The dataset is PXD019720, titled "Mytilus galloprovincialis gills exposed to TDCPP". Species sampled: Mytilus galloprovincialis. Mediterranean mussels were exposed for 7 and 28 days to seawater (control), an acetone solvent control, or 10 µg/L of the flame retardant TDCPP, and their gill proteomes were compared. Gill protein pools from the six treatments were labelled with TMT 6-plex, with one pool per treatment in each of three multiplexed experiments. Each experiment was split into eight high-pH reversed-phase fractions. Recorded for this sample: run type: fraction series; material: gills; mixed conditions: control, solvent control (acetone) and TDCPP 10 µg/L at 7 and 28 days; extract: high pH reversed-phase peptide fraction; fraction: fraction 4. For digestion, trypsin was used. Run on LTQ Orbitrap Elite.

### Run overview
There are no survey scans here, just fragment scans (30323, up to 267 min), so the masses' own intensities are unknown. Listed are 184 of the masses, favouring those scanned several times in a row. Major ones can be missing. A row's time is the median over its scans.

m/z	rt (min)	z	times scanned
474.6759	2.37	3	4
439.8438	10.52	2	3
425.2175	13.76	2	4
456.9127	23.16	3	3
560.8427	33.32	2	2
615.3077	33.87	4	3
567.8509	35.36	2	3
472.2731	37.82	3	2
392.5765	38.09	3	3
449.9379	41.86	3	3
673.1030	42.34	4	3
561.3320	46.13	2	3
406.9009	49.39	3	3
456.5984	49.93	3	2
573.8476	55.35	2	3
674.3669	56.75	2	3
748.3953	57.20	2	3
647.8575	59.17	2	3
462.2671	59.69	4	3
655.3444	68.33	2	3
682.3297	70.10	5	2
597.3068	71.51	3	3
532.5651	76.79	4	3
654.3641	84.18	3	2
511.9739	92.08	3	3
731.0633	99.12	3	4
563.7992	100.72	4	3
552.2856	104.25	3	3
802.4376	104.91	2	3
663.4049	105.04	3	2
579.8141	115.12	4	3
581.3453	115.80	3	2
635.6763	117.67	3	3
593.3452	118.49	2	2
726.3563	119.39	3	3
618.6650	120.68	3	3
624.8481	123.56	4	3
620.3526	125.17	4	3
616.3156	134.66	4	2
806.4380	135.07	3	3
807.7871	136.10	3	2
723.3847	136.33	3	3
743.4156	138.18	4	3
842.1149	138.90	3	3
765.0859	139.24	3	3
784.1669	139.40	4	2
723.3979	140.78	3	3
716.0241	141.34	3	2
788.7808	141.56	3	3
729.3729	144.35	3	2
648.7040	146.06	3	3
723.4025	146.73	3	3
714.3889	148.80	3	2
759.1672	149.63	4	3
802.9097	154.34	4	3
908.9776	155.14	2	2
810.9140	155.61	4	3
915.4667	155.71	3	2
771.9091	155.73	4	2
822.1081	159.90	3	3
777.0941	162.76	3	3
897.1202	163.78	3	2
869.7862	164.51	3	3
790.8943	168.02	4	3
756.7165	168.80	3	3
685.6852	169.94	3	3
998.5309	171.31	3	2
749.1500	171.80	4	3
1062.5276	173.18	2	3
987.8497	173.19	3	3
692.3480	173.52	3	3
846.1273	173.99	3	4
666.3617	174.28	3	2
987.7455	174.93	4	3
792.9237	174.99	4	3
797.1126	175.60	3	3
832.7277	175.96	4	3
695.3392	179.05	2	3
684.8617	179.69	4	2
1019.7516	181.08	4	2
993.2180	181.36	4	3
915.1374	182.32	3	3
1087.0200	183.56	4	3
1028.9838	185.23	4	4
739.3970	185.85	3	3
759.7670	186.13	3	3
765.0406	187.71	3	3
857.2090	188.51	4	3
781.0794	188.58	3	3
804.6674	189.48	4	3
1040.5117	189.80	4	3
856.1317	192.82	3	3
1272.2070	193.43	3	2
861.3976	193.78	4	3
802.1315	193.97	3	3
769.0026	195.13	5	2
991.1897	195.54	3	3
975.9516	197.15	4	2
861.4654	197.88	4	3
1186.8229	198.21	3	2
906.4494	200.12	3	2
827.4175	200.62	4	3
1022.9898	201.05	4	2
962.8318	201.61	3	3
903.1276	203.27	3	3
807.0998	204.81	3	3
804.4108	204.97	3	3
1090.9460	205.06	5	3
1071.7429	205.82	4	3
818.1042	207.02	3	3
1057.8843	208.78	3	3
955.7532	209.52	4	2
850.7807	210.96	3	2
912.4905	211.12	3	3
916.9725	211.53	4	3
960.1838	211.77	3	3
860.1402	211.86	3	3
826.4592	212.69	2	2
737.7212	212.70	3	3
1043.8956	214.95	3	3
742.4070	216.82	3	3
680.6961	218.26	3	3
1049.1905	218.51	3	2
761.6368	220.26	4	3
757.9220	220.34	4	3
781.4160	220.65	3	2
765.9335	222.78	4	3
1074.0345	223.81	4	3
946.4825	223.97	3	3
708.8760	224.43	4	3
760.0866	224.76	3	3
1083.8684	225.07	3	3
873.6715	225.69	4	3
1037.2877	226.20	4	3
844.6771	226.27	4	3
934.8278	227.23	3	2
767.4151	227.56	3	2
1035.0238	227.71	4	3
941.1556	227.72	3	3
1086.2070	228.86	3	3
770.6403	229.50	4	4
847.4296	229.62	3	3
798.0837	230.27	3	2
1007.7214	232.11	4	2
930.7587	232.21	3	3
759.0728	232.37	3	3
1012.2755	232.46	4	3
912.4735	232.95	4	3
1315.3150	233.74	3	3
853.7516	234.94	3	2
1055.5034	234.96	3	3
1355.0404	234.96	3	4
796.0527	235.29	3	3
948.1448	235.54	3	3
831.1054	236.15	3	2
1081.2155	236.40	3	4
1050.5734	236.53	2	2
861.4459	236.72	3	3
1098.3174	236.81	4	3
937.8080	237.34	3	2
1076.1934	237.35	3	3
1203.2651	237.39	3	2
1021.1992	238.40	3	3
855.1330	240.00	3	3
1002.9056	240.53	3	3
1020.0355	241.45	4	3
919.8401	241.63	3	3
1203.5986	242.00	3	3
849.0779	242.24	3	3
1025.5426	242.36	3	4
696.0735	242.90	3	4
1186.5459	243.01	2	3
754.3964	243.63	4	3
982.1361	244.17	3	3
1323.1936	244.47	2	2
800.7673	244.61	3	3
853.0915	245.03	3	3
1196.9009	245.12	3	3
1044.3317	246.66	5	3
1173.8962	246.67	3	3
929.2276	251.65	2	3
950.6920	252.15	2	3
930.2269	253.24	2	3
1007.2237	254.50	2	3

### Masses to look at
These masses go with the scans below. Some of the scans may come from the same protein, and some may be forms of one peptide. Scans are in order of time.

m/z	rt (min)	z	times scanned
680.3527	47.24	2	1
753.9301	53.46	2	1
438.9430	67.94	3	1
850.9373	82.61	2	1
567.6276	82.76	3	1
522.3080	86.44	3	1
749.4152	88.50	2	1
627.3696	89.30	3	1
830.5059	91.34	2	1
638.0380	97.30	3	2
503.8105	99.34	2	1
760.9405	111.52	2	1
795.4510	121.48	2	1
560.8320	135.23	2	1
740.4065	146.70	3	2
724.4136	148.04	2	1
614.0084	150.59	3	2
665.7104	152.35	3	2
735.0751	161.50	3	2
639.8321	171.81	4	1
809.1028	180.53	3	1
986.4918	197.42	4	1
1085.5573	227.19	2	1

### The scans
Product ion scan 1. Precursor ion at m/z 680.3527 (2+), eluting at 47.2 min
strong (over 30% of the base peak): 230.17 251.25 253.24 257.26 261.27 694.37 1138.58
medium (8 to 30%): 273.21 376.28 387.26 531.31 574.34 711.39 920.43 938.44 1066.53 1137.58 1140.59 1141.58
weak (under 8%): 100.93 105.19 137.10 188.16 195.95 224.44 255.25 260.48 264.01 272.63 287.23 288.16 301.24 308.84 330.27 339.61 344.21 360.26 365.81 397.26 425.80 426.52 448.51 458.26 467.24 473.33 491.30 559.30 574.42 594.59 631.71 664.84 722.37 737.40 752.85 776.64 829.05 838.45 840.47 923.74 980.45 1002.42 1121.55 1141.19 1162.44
Putative peptide: (tmt)-GGNTYM(ox)DK(tmt), 0.90
Protein: VWFA domain-containing protein (MGAL_10B003084, A0A8B6ELM7)
Peaks accounted for: 376.28 is y1+, 491.30 is y2+, 344.21 is b2+, 458.26 is b3+, 559.30 is b4+, 722.37 is b5+, 574.34 is y3-CH4SO+, 737.40 is y4-CH4SO+, 838.45 is y5-CH4SO+, 920.43 is b7-CH4SO+, 531.31 is a4+, 694.37 is a5+, 230.17 is tag ion

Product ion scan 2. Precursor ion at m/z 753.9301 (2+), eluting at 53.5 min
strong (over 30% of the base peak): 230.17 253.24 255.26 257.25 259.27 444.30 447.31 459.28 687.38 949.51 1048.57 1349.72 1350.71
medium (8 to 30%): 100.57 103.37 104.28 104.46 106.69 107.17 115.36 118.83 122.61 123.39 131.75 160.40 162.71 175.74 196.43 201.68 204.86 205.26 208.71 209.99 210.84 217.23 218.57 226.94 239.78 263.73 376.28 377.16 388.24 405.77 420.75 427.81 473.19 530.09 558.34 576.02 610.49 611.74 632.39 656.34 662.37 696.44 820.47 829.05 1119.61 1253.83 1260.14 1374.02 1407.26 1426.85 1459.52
Putative peptide: (tmt)-SAAVESTGQAK(tmt), 0.99
Protein: Major vault protein (MGAL_10B062589, A0A8B6C847)
Peaks accounted for: 376.28 is y1+, 447.31 is y2+, 632.39 is y4+, 820.47 is y6+, 949.51 is y7+, 1048.57 is y8+, 1119.61 is y9+, 388.24 is b2+, 459.28 is b3+, 558.34 is b4+, 687.38 is b5+, 230.17 is tag ion

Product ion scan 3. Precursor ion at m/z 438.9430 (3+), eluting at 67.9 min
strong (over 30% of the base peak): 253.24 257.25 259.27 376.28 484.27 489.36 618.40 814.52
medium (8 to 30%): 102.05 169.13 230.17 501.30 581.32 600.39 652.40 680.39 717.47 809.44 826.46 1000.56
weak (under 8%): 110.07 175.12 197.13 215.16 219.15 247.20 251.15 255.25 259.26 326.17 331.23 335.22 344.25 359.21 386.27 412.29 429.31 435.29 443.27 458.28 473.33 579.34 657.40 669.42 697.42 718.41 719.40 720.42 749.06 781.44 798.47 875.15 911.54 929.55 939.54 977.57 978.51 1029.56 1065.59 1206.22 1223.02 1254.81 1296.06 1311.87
Putative peptide: (tmt)-RDPVELK(tmt), 0.99
Protein: VWFA domain-containing protein (MGAL_10B003084, A0A8B6ELM7)
Peaks accounted for: 376.28 is y1+, 489.36 is y2+, 618.40 is y3+, 717.47 is y4+, 814.52 is y5+, 929.55 is y6+, 386.27 is b1+, 501.30 is b2+, 251.15 is b2++, 697.42 is b4+, 826.46 is b5+, 939.54 is b6+, 600.39 is y3-H2O+, 911.54 is y6-H2O+, 484.27 is b2-NH3+, 581.32 is b3-NH3+, 680.39 is b4-NH3+, 809.44 is b5-NH3+, 669.42 is a4+, 798.47 is a5+, 169.13 is int. PV-CO, 197.13 is int. PV, 326.17 is int. PVE, 102.05 is E immonium, 230.17 is tag ion

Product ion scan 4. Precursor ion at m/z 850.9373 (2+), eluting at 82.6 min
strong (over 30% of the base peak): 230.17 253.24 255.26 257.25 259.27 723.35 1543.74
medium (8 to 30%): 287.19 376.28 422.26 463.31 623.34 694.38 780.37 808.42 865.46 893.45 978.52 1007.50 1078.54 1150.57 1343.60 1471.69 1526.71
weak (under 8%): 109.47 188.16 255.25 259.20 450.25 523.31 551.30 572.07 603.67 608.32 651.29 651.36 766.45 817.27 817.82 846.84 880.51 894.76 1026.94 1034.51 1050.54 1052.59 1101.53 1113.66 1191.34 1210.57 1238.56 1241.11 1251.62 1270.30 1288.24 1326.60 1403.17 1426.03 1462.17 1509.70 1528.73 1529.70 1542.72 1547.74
Putative peptide: (tmt)-GYTGDGINAC(cam)SK(tmt), 0.99
Protein: Uncharacterized protein (MGAL_10B087351, A0A8B6F008)
Peaks accounted for: 376.28 is y1+, 463.31 is y2+, 623.34 is y3+, 694.38 is y4+, 808.42 is y5+, 978.52 is y7+, 1150.57 is y9+, 1251.62 is y10+, 287.19 is b1+, 450.25 is b2+, 551.30 is b3+, 608.32 is b4+, 723.35 is b5+, 780.37 is b6+, 893.45 is b7+, 1007.50 is b8+, 1078.54 is b9+, 1238.56 is b10+, 259.20 is a1+, 422.26 is a2+, 523.31 is a3+, 865.46 is a7+, 1050.54 is a9+, 1210.57 is a10+, 230.17 is tag ion

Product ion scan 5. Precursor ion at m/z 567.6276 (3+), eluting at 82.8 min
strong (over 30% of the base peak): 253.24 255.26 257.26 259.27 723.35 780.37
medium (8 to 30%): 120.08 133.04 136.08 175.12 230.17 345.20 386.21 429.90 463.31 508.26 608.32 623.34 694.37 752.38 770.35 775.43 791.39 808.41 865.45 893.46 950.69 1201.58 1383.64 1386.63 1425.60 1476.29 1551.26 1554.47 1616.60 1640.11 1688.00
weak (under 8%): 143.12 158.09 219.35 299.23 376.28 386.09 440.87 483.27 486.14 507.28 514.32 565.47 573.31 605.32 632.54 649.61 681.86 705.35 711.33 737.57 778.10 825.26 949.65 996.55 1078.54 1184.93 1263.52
Same neutral mass as scan 4, in a different charge state and at about the same time. Recurring here: that scan's b6+, b7+, b9+, y1+, y2+, y3+, y4+ and y5+.
Putative peptide: (tmt)-GYTGDGINAC(cam)SK(tmt), 0.99
Protein: Uncharacterized protein (MGAL_10B087351, A0A8B6F008)
Peaks accounted for: 376.28 is y1+, 463.31 is y2+, 623.34 is y3+, 694.37 is y4+, 808.41 is y5+, 608.32 is b4+, 723.35 is b5+, 780.37 is b6+, 893.46 is b7+, 1078.54 is b9+, 605.32 is y3-H2O+, 791.39 is y5-NH3+, 752.38 is a6+, 133.04 is C(cam) immonium, 136.08 is Y immonium, 230.17 is tag ion

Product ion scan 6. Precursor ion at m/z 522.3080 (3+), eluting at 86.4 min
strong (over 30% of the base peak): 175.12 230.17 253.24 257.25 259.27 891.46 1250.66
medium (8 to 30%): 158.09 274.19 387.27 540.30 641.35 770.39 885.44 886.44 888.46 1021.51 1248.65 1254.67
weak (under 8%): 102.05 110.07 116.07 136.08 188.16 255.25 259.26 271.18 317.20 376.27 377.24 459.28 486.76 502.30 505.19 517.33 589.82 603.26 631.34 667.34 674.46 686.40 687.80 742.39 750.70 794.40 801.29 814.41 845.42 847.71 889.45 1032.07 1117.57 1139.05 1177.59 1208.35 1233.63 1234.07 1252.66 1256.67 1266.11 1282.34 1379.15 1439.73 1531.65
Putative peptide: (tmt)-SK(tmt)PYEDVLR, 0.99
Protein: Transgelin (MGAL_10B015749, A0A8B6CXE7)
Peaks accounted for: 175.12 is y1+, 387.27 is y3+, 502.30 is y4+, 631.34 is y5+, 794.40 is y6+, 891.46 is y7+, 317.20 is b1+, 674.46 is b2+, 589.82 is b6++, 158.09 is y1-NH3+, 271.18 is y2-NH3+, 102.05 is E immonium, 136.08 is Y immonium, 230.17 is tag ion

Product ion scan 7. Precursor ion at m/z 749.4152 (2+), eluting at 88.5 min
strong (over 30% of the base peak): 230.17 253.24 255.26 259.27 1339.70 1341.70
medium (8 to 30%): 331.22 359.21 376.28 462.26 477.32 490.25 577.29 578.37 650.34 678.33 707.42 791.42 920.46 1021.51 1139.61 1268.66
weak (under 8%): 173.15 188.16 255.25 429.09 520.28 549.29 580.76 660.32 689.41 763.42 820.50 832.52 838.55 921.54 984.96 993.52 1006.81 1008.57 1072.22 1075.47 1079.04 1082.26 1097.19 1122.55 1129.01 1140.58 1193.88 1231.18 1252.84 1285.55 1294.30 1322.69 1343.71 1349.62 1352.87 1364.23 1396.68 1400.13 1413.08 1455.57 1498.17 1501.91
Putative peptide: (tmt)-EMSTIETTK(tmt), 0.99
Protein: Major vault protein (MGAL_10B062589, A0A8B6C847)
Peaks accounted for: 376.28 is y1+, 477.32 is y2+, 578.37 is y3+, 707.42 is y4+, 820.50 is y5+, 921.54 is y6+, 1008.57 is y7+, 1139.61 is y8+, 359.21 is b1+, 490.25 is b2+, 577.29 is b3+, 678.33 is b4+, 791.42 is b5+, 920.46 is b6+, 1021.51 is b7+, 1122.55 is b8+, 689.41 is y4-H2O+, 660.32 is b4-H2O+, 331.22 is a1+, 462.26 is a2+, 549.29 is a3+, 650.34 is a4+, 763.42 is a5+, 993.52 is a7+, 230.17 is tag ion

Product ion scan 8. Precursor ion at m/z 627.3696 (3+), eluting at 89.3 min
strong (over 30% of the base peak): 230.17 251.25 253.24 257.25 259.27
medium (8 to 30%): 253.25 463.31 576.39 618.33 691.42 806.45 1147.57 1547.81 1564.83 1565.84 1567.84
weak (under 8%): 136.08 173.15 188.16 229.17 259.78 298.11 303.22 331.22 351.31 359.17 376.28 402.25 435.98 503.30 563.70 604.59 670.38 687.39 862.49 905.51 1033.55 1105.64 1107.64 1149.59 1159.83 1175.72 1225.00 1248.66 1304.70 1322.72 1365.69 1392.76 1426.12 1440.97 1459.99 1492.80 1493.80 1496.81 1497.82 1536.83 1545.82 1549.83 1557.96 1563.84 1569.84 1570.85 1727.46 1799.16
Putative peptide: (tmt)-TATDK(tmt)VDDLSK(tmt), 0.90
Protein: Periplasmic divalent cation tolerance protein (MGAL_10B025491, A0A8B6HSX7)
Peaks accounted for: 376.28 is y1+, 463.31 is y2+, 576.39 is y3+, 691.42 is y4+, 806.45 is y5+, 905.51 is y6+, 331.22 is b1+, 402.25 is b2+, 503.30 is b3+, 618.33 is b4+, 1304.70 is b8+, 303.22 is a1+, 230.17 is tag ion

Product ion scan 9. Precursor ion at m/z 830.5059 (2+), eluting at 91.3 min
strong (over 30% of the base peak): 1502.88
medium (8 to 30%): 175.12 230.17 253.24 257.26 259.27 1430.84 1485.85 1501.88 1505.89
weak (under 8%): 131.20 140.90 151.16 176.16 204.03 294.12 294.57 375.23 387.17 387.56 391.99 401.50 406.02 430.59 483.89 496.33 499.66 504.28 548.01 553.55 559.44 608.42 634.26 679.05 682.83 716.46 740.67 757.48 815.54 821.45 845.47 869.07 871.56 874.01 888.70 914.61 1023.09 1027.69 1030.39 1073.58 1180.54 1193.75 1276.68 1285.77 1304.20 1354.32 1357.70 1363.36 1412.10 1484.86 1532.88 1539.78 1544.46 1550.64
Putative peptide: (tmt)-K(tmt)EVVIEETVR, 0.90
Protein: Major vault protein (MGAL_10B062589, A0A8B6C847)
Peaks accounted for: 175.12 is y1+, 375.23 is y3+, 504.28 is y4+, 845.47 is y7+, 1073.58 is y9+, 716.46 is b2+, 815.54 is b3+, 914.61 is b4+, 1027.69 is b5+, 1285.77 is b7+, 559.44 is a1+, 230.17 is tag ion

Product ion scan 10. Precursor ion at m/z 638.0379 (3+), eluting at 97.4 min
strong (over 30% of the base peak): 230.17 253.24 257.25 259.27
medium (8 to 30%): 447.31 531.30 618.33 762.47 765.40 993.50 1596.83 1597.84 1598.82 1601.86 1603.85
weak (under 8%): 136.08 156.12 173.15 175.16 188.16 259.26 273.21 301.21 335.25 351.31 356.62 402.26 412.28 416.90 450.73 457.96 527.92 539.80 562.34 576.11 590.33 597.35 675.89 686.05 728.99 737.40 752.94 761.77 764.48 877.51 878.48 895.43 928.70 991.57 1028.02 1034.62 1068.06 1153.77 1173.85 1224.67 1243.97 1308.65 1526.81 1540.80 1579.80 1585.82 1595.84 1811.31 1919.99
Putative peptide: (tmt)-ATESFIDK(tmt)DAK(tmt), 0.99
Protein: a variant or close relative of Major vault protein (MGAL_10B062589, A0A8B6C847)
Peaks accounted for: 447.31 is y2+, 562.34 is y3+, 1034.62 is y5+, 301.21 is b1+, 402.26 is b2+, 531.30 is b3+, 618.33 is b4+, 765.40 is b5+, 878.48 is b6+, 993.50 is b7+, 675.89 is b8++, 273.21 is a1+, 590.33 is a4+, 737.40 is a5+, 230.17 is tag ion

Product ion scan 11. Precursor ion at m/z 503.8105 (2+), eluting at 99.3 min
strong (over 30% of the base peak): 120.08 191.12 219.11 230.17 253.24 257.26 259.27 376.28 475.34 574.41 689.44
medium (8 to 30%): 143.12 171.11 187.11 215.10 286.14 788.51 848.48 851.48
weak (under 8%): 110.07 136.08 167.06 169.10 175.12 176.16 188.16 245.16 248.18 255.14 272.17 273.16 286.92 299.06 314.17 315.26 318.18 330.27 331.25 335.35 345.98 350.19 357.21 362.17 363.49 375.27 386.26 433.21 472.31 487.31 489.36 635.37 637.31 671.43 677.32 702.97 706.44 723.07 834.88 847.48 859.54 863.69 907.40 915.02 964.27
Putative peptide: FAVDVVK(tmt), 0.99
Protein: VWFA domain-containing protein (MGAL_10B003084, A0A8B6ELM7)
Peaks accounted for: 376.28 is y1+, 475.34 is y2+, 574.41 is y3+, 689.44 is y4+, 788.51 is y5+, 859.54 is y6+, 219.11 is b2+, 318.18 is b3+, 433.21 is b4+, 671.43 is y4-H2O+, 191.12 is a2+, 143.12 is int. AV-CO, 171.11 is int. AV, 187.11 is int. VD-CO, 215.10 is int. VD, 286.14 is int. AVD, 314.17 is int. VDV, 120.08 is F immonium, 230.17 is tag ion

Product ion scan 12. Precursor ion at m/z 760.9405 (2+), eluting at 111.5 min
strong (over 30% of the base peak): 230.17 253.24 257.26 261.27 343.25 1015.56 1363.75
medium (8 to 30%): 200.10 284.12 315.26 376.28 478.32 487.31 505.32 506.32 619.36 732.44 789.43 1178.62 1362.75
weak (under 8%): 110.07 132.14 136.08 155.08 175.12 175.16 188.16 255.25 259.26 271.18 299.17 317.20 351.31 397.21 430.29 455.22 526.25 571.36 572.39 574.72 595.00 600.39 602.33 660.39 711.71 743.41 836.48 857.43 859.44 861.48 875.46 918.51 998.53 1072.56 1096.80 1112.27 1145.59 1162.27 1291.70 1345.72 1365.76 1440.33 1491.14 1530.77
Putative peptide: (tmt)-LYPGEINEK(tmt), 0.99
Protein: Uncharacterized protein (MGAL_10B088817, A0A8B6HEA1)
Peaks accounted for: 376.28 is y1+, 505.32 is y2+, 619.36 is y3+, 732.44 is y4+, 861.48 is y5+, 918.51 is y6+, 1015.56 is y7+, 1178.62 is y8+, 343.25 is b1+, 506.32 is b2+, 660.39 is b4+, 789.43 is b5+, 1145.59 is b8+, 487.31 is y2-H2O+, 602.33 is y3-NH3+, 998.53 is y7-NH3+, 315.26 is a1+, 478.32 is a2+, 284.12 is int. PGE, 397.21 is int. PGEI, 136.08 is Y immonium, 230.17 is tag ion

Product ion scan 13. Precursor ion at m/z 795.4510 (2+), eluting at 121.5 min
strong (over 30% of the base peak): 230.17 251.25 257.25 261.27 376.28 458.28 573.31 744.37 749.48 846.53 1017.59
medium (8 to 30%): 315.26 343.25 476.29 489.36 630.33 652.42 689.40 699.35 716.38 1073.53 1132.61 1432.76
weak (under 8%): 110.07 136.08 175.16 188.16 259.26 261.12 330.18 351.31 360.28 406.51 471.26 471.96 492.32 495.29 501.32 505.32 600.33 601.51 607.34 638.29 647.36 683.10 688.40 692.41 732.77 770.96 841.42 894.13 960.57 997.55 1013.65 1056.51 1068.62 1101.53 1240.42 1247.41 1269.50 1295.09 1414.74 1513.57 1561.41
Putative peptide: (tmt)-IDN(deam)GNPPYLK(tmt), 0.99
Protein: Periplasmic divalent cation tolerance protein (MGAL_10B025491, A0A8B6HSX7)
Peaks accounted for: 376.28 is y1+, 489.36 is y2+, 652.42 is y3+, 749.48 is y4+, 846.53 is y5+, 960.57 is y6+, 1017.59 is y7+, 1132.61 is y8+, 343.25 is b1+, 458.28 is b2+, 573.31 is b3+, 630.33 is b4+, 744.37 is b5+, 841.42 is b6+, 1101.53 is b8+, 315.26 is a1+, 716.38 is a5+, 261.12 is int. PY, 471.26 is int. PPYL, 136.08 is Y immonium, 230.17 is tag ion

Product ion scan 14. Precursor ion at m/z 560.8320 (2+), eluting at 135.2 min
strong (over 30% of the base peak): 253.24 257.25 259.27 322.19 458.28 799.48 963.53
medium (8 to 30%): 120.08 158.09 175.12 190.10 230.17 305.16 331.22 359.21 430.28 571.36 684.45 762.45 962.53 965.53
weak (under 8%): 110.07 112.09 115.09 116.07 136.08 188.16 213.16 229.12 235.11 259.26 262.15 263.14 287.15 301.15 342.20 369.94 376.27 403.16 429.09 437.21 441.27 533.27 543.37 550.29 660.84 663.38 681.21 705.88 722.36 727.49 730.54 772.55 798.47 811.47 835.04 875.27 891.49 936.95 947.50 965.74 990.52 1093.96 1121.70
Putative peptide: (tmt)-EVILDFR, 0.98
Protein: Band 7 domain-containing protein (MGAL_10B077415, A0A8B6D7Q7)
Peaks accounted for: 175.12 is y1+, 322.19 is y2+, 437.21 is y3+, 550.29 is y4+, 663.38 is y5+, 762.45 is y6+, 359.21 is b1+, 458.28 is b2+, 571.36 is b3+, 684.45 is b4+, 799.48 is b5+, 158.09 is y1-NH3+, 305.16 is y2-NH3+, 533.27 is y4-NH3+, 331.22 is a1+, 430.28 is a2+, 543.37 is a3+, 213.16 is int. VI, 229.12 is int. LD, 342.20 is int. ILD, 441.27 is int. VILD, 112.09 is R-NH3 immonium, 120.08 is F immonium, 230.17 is tag ion

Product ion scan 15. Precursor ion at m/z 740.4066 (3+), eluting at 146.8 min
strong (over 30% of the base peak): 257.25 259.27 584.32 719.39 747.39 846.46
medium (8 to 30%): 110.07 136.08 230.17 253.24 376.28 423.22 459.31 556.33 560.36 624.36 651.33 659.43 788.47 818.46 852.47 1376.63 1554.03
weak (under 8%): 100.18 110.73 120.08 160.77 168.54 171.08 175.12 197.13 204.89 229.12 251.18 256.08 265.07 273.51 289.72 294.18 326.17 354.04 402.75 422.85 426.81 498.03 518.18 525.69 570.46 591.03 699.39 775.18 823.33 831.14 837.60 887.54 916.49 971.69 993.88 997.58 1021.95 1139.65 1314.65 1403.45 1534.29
Putative peptide: (tmt)-GPAEYVPPVEVEVTM(ox)K(tmt), 0.90
Protein: a variant or close relative of Major vault protein (MGAL_10B062589, A0A8B6C847)
Peaks accounted for: 376.28 is y1+, 624.36 is y3+, 852.47 is y5+, 584.32 is b4+, 747.39 is b5+, 846.46 is b6+, 459.31 is y2-CH4SO+, 560.36 is y3-CH4SO+, 659.43 is y4-CH4SO+, 788.47 is y5-CH4SO+, 887.54 is y6-CH4SO+, 556.33 is a4+, 719.39 is a5+, 818.46 is a6+, 197.13 is int. VP, 229.12 is int. VE, 294.18 is int. VPP, 326.17 is int. PVE, 423.22 is int. PPVE, 651.33 is int. PPVEVE, 136.08 is Y immonium, 230.17 is tag ion

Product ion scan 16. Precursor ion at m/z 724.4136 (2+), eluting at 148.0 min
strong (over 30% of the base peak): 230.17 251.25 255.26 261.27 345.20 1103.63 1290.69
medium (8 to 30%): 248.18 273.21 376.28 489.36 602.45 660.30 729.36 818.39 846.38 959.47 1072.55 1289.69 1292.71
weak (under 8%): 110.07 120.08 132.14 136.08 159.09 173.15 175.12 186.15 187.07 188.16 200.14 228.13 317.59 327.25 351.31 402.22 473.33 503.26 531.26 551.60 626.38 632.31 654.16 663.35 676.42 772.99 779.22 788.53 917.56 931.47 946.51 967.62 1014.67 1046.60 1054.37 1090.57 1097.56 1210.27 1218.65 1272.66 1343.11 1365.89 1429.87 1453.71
Putative peptide: (tmt)-N(deam)GEEWLIK(tmt), 0.99
Protein: Major vault protein (MGAL_10B062589, A0A8B6C847)
Peaks accounted for: 376.28 is y1+, 489.36 is y2+, 602.45 is y3+, 788.53 is y4+, 917.56 is y5+, 1046.60 is y6+, 1103.63 is y7+, 345.20 is b1+, 402.22 is b2+, 531.26 is b3+, 660.30 is b4+, 846.38 is b5+, 959.47 is b6+, 1072.55 is b7+, 503.26 is a3+, 632.31 is a4+, 818.39 is a5+, 931.47 is a6+, 159.09 is W immonium, 230.17 is tag ion

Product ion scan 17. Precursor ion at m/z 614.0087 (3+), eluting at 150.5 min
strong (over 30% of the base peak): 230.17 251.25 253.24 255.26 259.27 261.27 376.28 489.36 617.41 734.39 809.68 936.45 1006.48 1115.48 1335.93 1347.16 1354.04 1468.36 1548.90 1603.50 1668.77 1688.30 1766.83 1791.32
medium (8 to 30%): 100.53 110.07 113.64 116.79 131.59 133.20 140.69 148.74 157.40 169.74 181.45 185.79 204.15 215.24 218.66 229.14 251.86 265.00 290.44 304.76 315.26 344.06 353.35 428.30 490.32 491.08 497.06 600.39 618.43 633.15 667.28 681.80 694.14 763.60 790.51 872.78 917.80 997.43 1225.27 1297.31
Putative peptide: (tmt)-IFEDSDSSLQIK(tmt), 0.99
Protein: Uncharacterized protein (MGAL_10B088817, A0A8B6HEA1)
Peaks accounted for: 376.28 is y1+, 489.36 is y2+, 617.41 is y3+, 490.32 is b2+, 734.39 is b4+, 936.45 is b6+, 600.39 is y3-NH3+, 315.26 is a1+, 230.17 is tag ion

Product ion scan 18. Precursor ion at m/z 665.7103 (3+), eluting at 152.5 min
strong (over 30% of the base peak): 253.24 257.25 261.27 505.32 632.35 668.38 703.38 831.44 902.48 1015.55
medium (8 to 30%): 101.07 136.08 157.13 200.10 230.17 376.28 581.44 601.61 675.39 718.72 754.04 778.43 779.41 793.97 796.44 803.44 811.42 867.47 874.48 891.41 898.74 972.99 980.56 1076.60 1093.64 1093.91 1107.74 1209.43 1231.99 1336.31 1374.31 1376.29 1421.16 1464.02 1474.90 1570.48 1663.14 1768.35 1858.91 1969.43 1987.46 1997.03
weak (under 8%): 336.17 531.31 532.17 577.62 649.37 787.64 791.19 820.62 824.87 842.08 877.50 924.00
Putative peptide: (tmt)-ATTEAQAIIAQYEK(tmt), 0.99
Protein: Band 7 domain-containing protein (MGAL_10B077415, A0A8B6D7Q7)
Peaks accounted for: 376.28 is y1+, 505.32 is y2+, 668.38 is y3+, 796.44 is y4+, 867.47 is y5+, 980.56 is y6+, 1093.64 is y7+, 632.35 is b4+, 703.38 is b5+, 831.44 is b6+, 902.48 is b7+, 1015.55 is b8+, 778.43 is y4-H2O+, 779.41 is y4-NH3+, 675.39 is a5+, 803.44 is a6+, 874.48 is a7+, 200.10 is int. AQ, 101.07 is Q immonium, 136.08 is Y immonium, 230.17 is tag ion

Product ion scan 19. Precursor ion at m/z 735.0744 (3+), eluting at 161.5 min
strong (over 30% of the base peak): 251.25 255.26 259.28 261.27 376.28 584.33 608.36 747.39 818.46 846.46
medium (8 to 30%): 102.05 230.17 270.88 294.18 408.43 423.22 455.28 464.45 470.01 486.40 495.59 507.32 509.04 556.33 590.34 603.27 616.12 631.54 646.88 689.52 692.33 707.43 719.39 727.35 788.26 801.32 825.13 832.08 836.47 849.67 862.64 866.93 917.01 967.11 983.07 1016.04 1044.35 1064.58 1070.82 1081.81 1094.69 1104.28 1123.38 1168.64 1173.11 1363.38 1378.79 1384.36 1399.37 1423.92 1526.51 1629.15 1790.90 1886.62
Compared with scan 15, this peptide measures about 16.00 Da lighter. Shared peaks include that scan's b4+, b5+, b6+ and y1+. Shifted by that mass: that scan's y3+ to 608.36.
Putative peptide: (tmt)-GPAEYVPPVEVEVTMK(tmt), 0.99
Protein: a variant or close relative of Major vault protein (MGAL_10B062589, A0A8B6C847)
Peaks accounted for: 376.28 is y1+, 507.32 is y2+, 608.36 is y3+, 707.43 is y4+, 455.28 is b3+, 584.33 is b4+, 747.39 is b5+, 846.46 is b6+, 556.33 is a4+, 719.39 is a5+, 818.46 is a6+, 294.18 is int. VPP, 423.22 is int. PPVE, 102.05 is E immonium, 230.17 is tag ion

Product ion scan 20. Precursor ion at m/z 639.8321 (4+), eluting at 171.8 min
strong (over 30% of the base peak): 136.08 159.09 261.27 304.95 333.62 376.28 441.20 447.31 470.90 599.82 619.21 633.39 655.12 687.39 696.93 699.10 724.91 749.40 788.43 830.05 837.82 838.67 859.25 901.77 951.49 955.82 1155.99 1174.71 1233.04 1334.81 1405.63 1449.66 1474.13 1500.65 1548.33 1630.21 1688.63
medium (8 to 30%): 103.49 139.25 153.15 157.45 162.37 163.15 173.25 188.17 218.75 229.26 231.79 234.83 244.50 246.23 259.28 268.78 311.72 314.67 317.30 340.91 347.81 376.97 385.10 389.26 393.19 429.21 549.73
Putative peptide: (tmt)-AVTGETYMLNQDEELWAK(tmt), 0.90
Protein: Major vault protein (MGAL_10B062589, A0A8B6C847)
Peaks accounted for: 376.28 is y1+, 447.31 is y2+, 633.39 is y3+, 687.39 is b5+, 788.43 is b6+, 429.21 is int. ELW, 136.08 is Y immonium, 159.09 is W immonium

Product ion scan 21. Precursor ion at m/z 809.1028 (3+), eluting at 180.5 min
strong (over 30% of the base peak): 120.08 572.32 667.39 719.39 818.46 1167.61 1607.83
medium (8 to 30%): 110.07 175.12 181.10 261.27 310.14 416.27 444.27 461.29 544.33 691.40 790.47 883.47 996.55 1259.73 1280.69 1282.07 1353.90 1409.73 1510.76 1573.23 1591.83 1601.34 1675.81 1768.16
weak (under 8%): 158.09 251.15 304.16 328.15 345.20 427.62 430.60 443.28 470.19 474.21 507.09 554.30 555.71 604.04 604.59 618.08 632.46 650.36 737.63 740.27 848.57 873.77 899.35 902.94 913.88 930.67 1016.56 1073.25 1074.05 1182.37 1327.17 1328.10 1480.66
Putative peptide: (tmt)-DVQFVPTELGNITDLHLER, 0.99
Protein: Transmembrane protein 143 (MGAL_10B009482, A0A8B6FQ82)
Peaks accounted for: 175.12 is y1+, 304.16 is y2+, 554.30 is y4+, 667.39 is y5+, 883.47 is y7+, 996.55 is y8+, 1167.61 is y10+, 1280.69 is y11+, 1409.73 is y12+, 1607.83 is y14+, 345.20 is b1+, 444.27 is b2+, 572.32 is b3+, 719.39 is b4+, 818.46 is b5+, 1016.56 is b7+, 158.09 is y1-NH3+, 650.36 is y5-NH3+, 416.27 is a2+, 544.33 is a3+, 691.40 is a4+, 790.47 is a5+, 251.15 is int. LH, 310.14 is int. PTE-H2O, 328.15 is int. PTE, 110.07 is H immonium, 120.08 is F immonium

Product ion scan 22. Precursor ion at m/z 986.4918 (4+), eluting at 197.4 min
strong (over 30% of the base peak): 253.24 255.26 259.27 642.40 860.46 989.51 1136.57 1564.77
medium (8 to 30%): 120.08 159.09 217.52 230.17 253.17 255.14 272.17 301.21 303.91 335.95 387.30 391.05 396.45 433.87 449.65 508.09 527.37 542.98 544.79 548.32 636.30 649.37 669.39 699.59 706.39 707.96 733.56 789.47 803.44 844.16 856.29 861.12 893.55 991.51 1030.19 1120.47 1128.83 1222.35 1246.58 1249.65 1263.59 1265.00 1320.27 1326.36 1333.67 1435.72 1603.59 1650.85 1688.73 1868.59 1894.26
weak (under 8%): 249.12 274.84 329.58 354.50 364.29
Putative peptide: (tmt)-AILDFEDDDEEK(tmt)RTAGDEWLFEGPGTYIPR, 0.99
Protein: Major vault protein (MGAL_10B062589, A0A8B6C847)
Peaks accounted for: 272.17 is y2+, 548.32 is y4+, 649.37 is y5+, 706.39 is y6+, 803.44 is y7+, 860.46 is y8+, 989.51 is y9+, 1136.57 is y10+, 1249.65 is y11+, 1435.72 is y12+, 1564.77 is y13+, 301.21 is b1+, 527.37 is b3+, 642.40 is b4+, 789.47 is b5+, 1263.59 is b9+, 255.14 is y2-NH3+, 120.08 is F immonium, 159.09 is W immonium, 230.17 is tag ion

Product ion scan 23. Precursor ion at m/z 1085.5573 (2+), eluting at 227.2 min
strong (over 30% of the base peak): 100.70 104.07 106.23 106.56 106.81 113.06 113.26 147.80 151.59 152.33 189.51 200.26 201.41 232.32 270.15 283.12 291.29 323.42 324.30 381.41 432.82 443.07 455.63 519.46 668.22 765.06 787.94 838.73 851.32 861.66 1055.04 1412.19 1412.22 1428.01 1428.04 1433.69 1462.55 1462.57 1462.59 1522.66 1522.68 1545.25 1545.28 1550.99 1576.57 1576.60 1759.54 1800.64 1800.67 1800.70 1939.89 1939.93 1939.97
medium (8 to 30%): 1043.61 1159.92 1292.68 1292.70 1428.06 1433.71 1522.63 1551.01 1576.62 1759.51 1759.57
Putative peptide: unassigned

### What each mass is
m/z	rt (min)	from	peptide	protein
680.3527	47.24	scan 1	(tmt)-GGNTYM(ox)DK(tmt)	VWFA domain-containing protein (A0A8B6ELM7)
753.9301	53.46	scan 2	(tmt)-SAAVESTGQAK(tmt)	Major vault protein (A0A8B6C847)
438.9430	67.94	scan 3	(tmt)-RDPVELK(tmt)	VWFA domain-containing protein (A0A8B6ELM7)
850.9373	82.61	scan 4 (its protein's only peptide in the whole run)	(tmt)-GYTGDGINAC(cam)SK(tmt)	Uncharacterized protein (A0A8B6F008) (rests on one peptide)
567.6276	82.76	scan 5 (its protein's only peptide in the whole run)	(tmt)-GYTGDGINAC(cam)SK(tmt)	Uncharacterized protein (A0A8B6F008) (rests on one peptide)
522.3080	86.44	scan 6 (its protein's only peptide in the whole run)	(tmt)-SK(tmt)PYEDVLR	Transgelin (A0A8B6CXE7) (rests on one peptide)
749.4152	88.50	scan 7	(tmt)-EMSTIETTK(tmt)	Major vault protein (A0A8B6C847)
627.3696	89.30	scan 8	(tmt)-TATDK(tmt)VDDLSK(tmt)	Periplasmic divalent cation tolerance protein (A0A8B6HSX7)
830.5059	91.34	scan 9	(tmt)-K(tmt)EVVIEETVR	Major vault protein (A0A8B6C847)
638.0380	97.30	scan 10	(tmt)-ATESFIDK(tmt)DAK(tmt)	a variant or close relative of Major vault protein (A0A8B6C847)
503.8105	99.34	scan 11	FAVDVVK(tmt)	VWFA domain-containing protein (A0A8B6ELM7)
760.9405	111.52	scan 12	(tmt)-LYPGEINEK(tmt)	Uncharacterized protein (A0A8B6HEA1)
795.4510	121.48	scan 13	(tmt)-IDN(deam)GNPPYLK(tmt)	Periplasmic divalent cation tolerance protein (A0A8B6HSX7)
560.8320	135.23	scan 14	(tmt)-EVILDFR	Band 7 domain-containing protein (A0A8B6D7Q7)
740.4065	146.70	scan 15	(tmt)-GPAEYVPPVEVEVTM(ox)K(tmt)	a variant or close relative of Major vault protein (A0A8B6C847)
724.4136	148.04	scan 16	(tmt)-N(deam)GEEWLIK(tmt)	Major vault protein (A0A8B6C847)
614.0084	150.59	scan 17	(tmt)-IFEDSDSSLQIK(tmt)	Uncharacterized protein (A0A8B6HEA1)
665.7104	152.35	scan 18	(tmt)-ATTEAQAIIAQYEK(tmt)	Band 7 domain-containing protein (A0A8B6D7Q7)
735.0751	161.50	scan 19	(tmt)-GPAEYVPPVEVEVTMK(tmt)	a variant or close relative of Major vault protein (A0A8B6C847)
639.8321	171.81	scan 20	(tmt)-AVTGETYMLNQDEELWAK(tmt)	Major vault protein (A0A8B6C847)
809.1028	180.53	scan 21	(tmt)-DVQFVPTELGNITDLHLER	Transmembrane protein 143 (A0A8B6FQ82)
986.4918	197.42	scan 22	(tmt)-AILDFEDDDEEK(tmt)RTAGDEWLFEGPGTYIPR	Major vault protein (A0A8B6C847)
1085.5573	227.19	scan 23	not assigned	-

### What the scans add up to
- Scans 1, 3 and 11: 3 peptides of VWFA domain-containing protein (MGAL_10B003084, A0A8B6ELM7). These scans cover residues 308-315, 376-382 and 453-459 of its 599 residues.
- Scans 2, 7, 9, 10, 15, 16, 19, 20 and 22: 8 peptides of Major vault protein (MGAL_10B062589, A0A8B6C847) or of its close relatives.
- Scans 8 and 13: 2 peptides of Periplasmic divalent cation tolerance protein (MGAL_10B025491, A0A8B6HSX7). These scans cover residues 95-105 and 123-132 of its 149 residues.
- Scans 12 and 17: 2 peptides of Uncharacterized protein (MGAL_10B088817, A0A8B6HEA1). These scans cover residues 305-313 and 654-665 of its 1110 residues.
- Scans 14 and 18: 2 peptides of Band 7 domain-containing protein (MGAL_10B077415, A0A8B6D7Q7). These scans cover residues 108-114 and 240-253 of its 303 residues.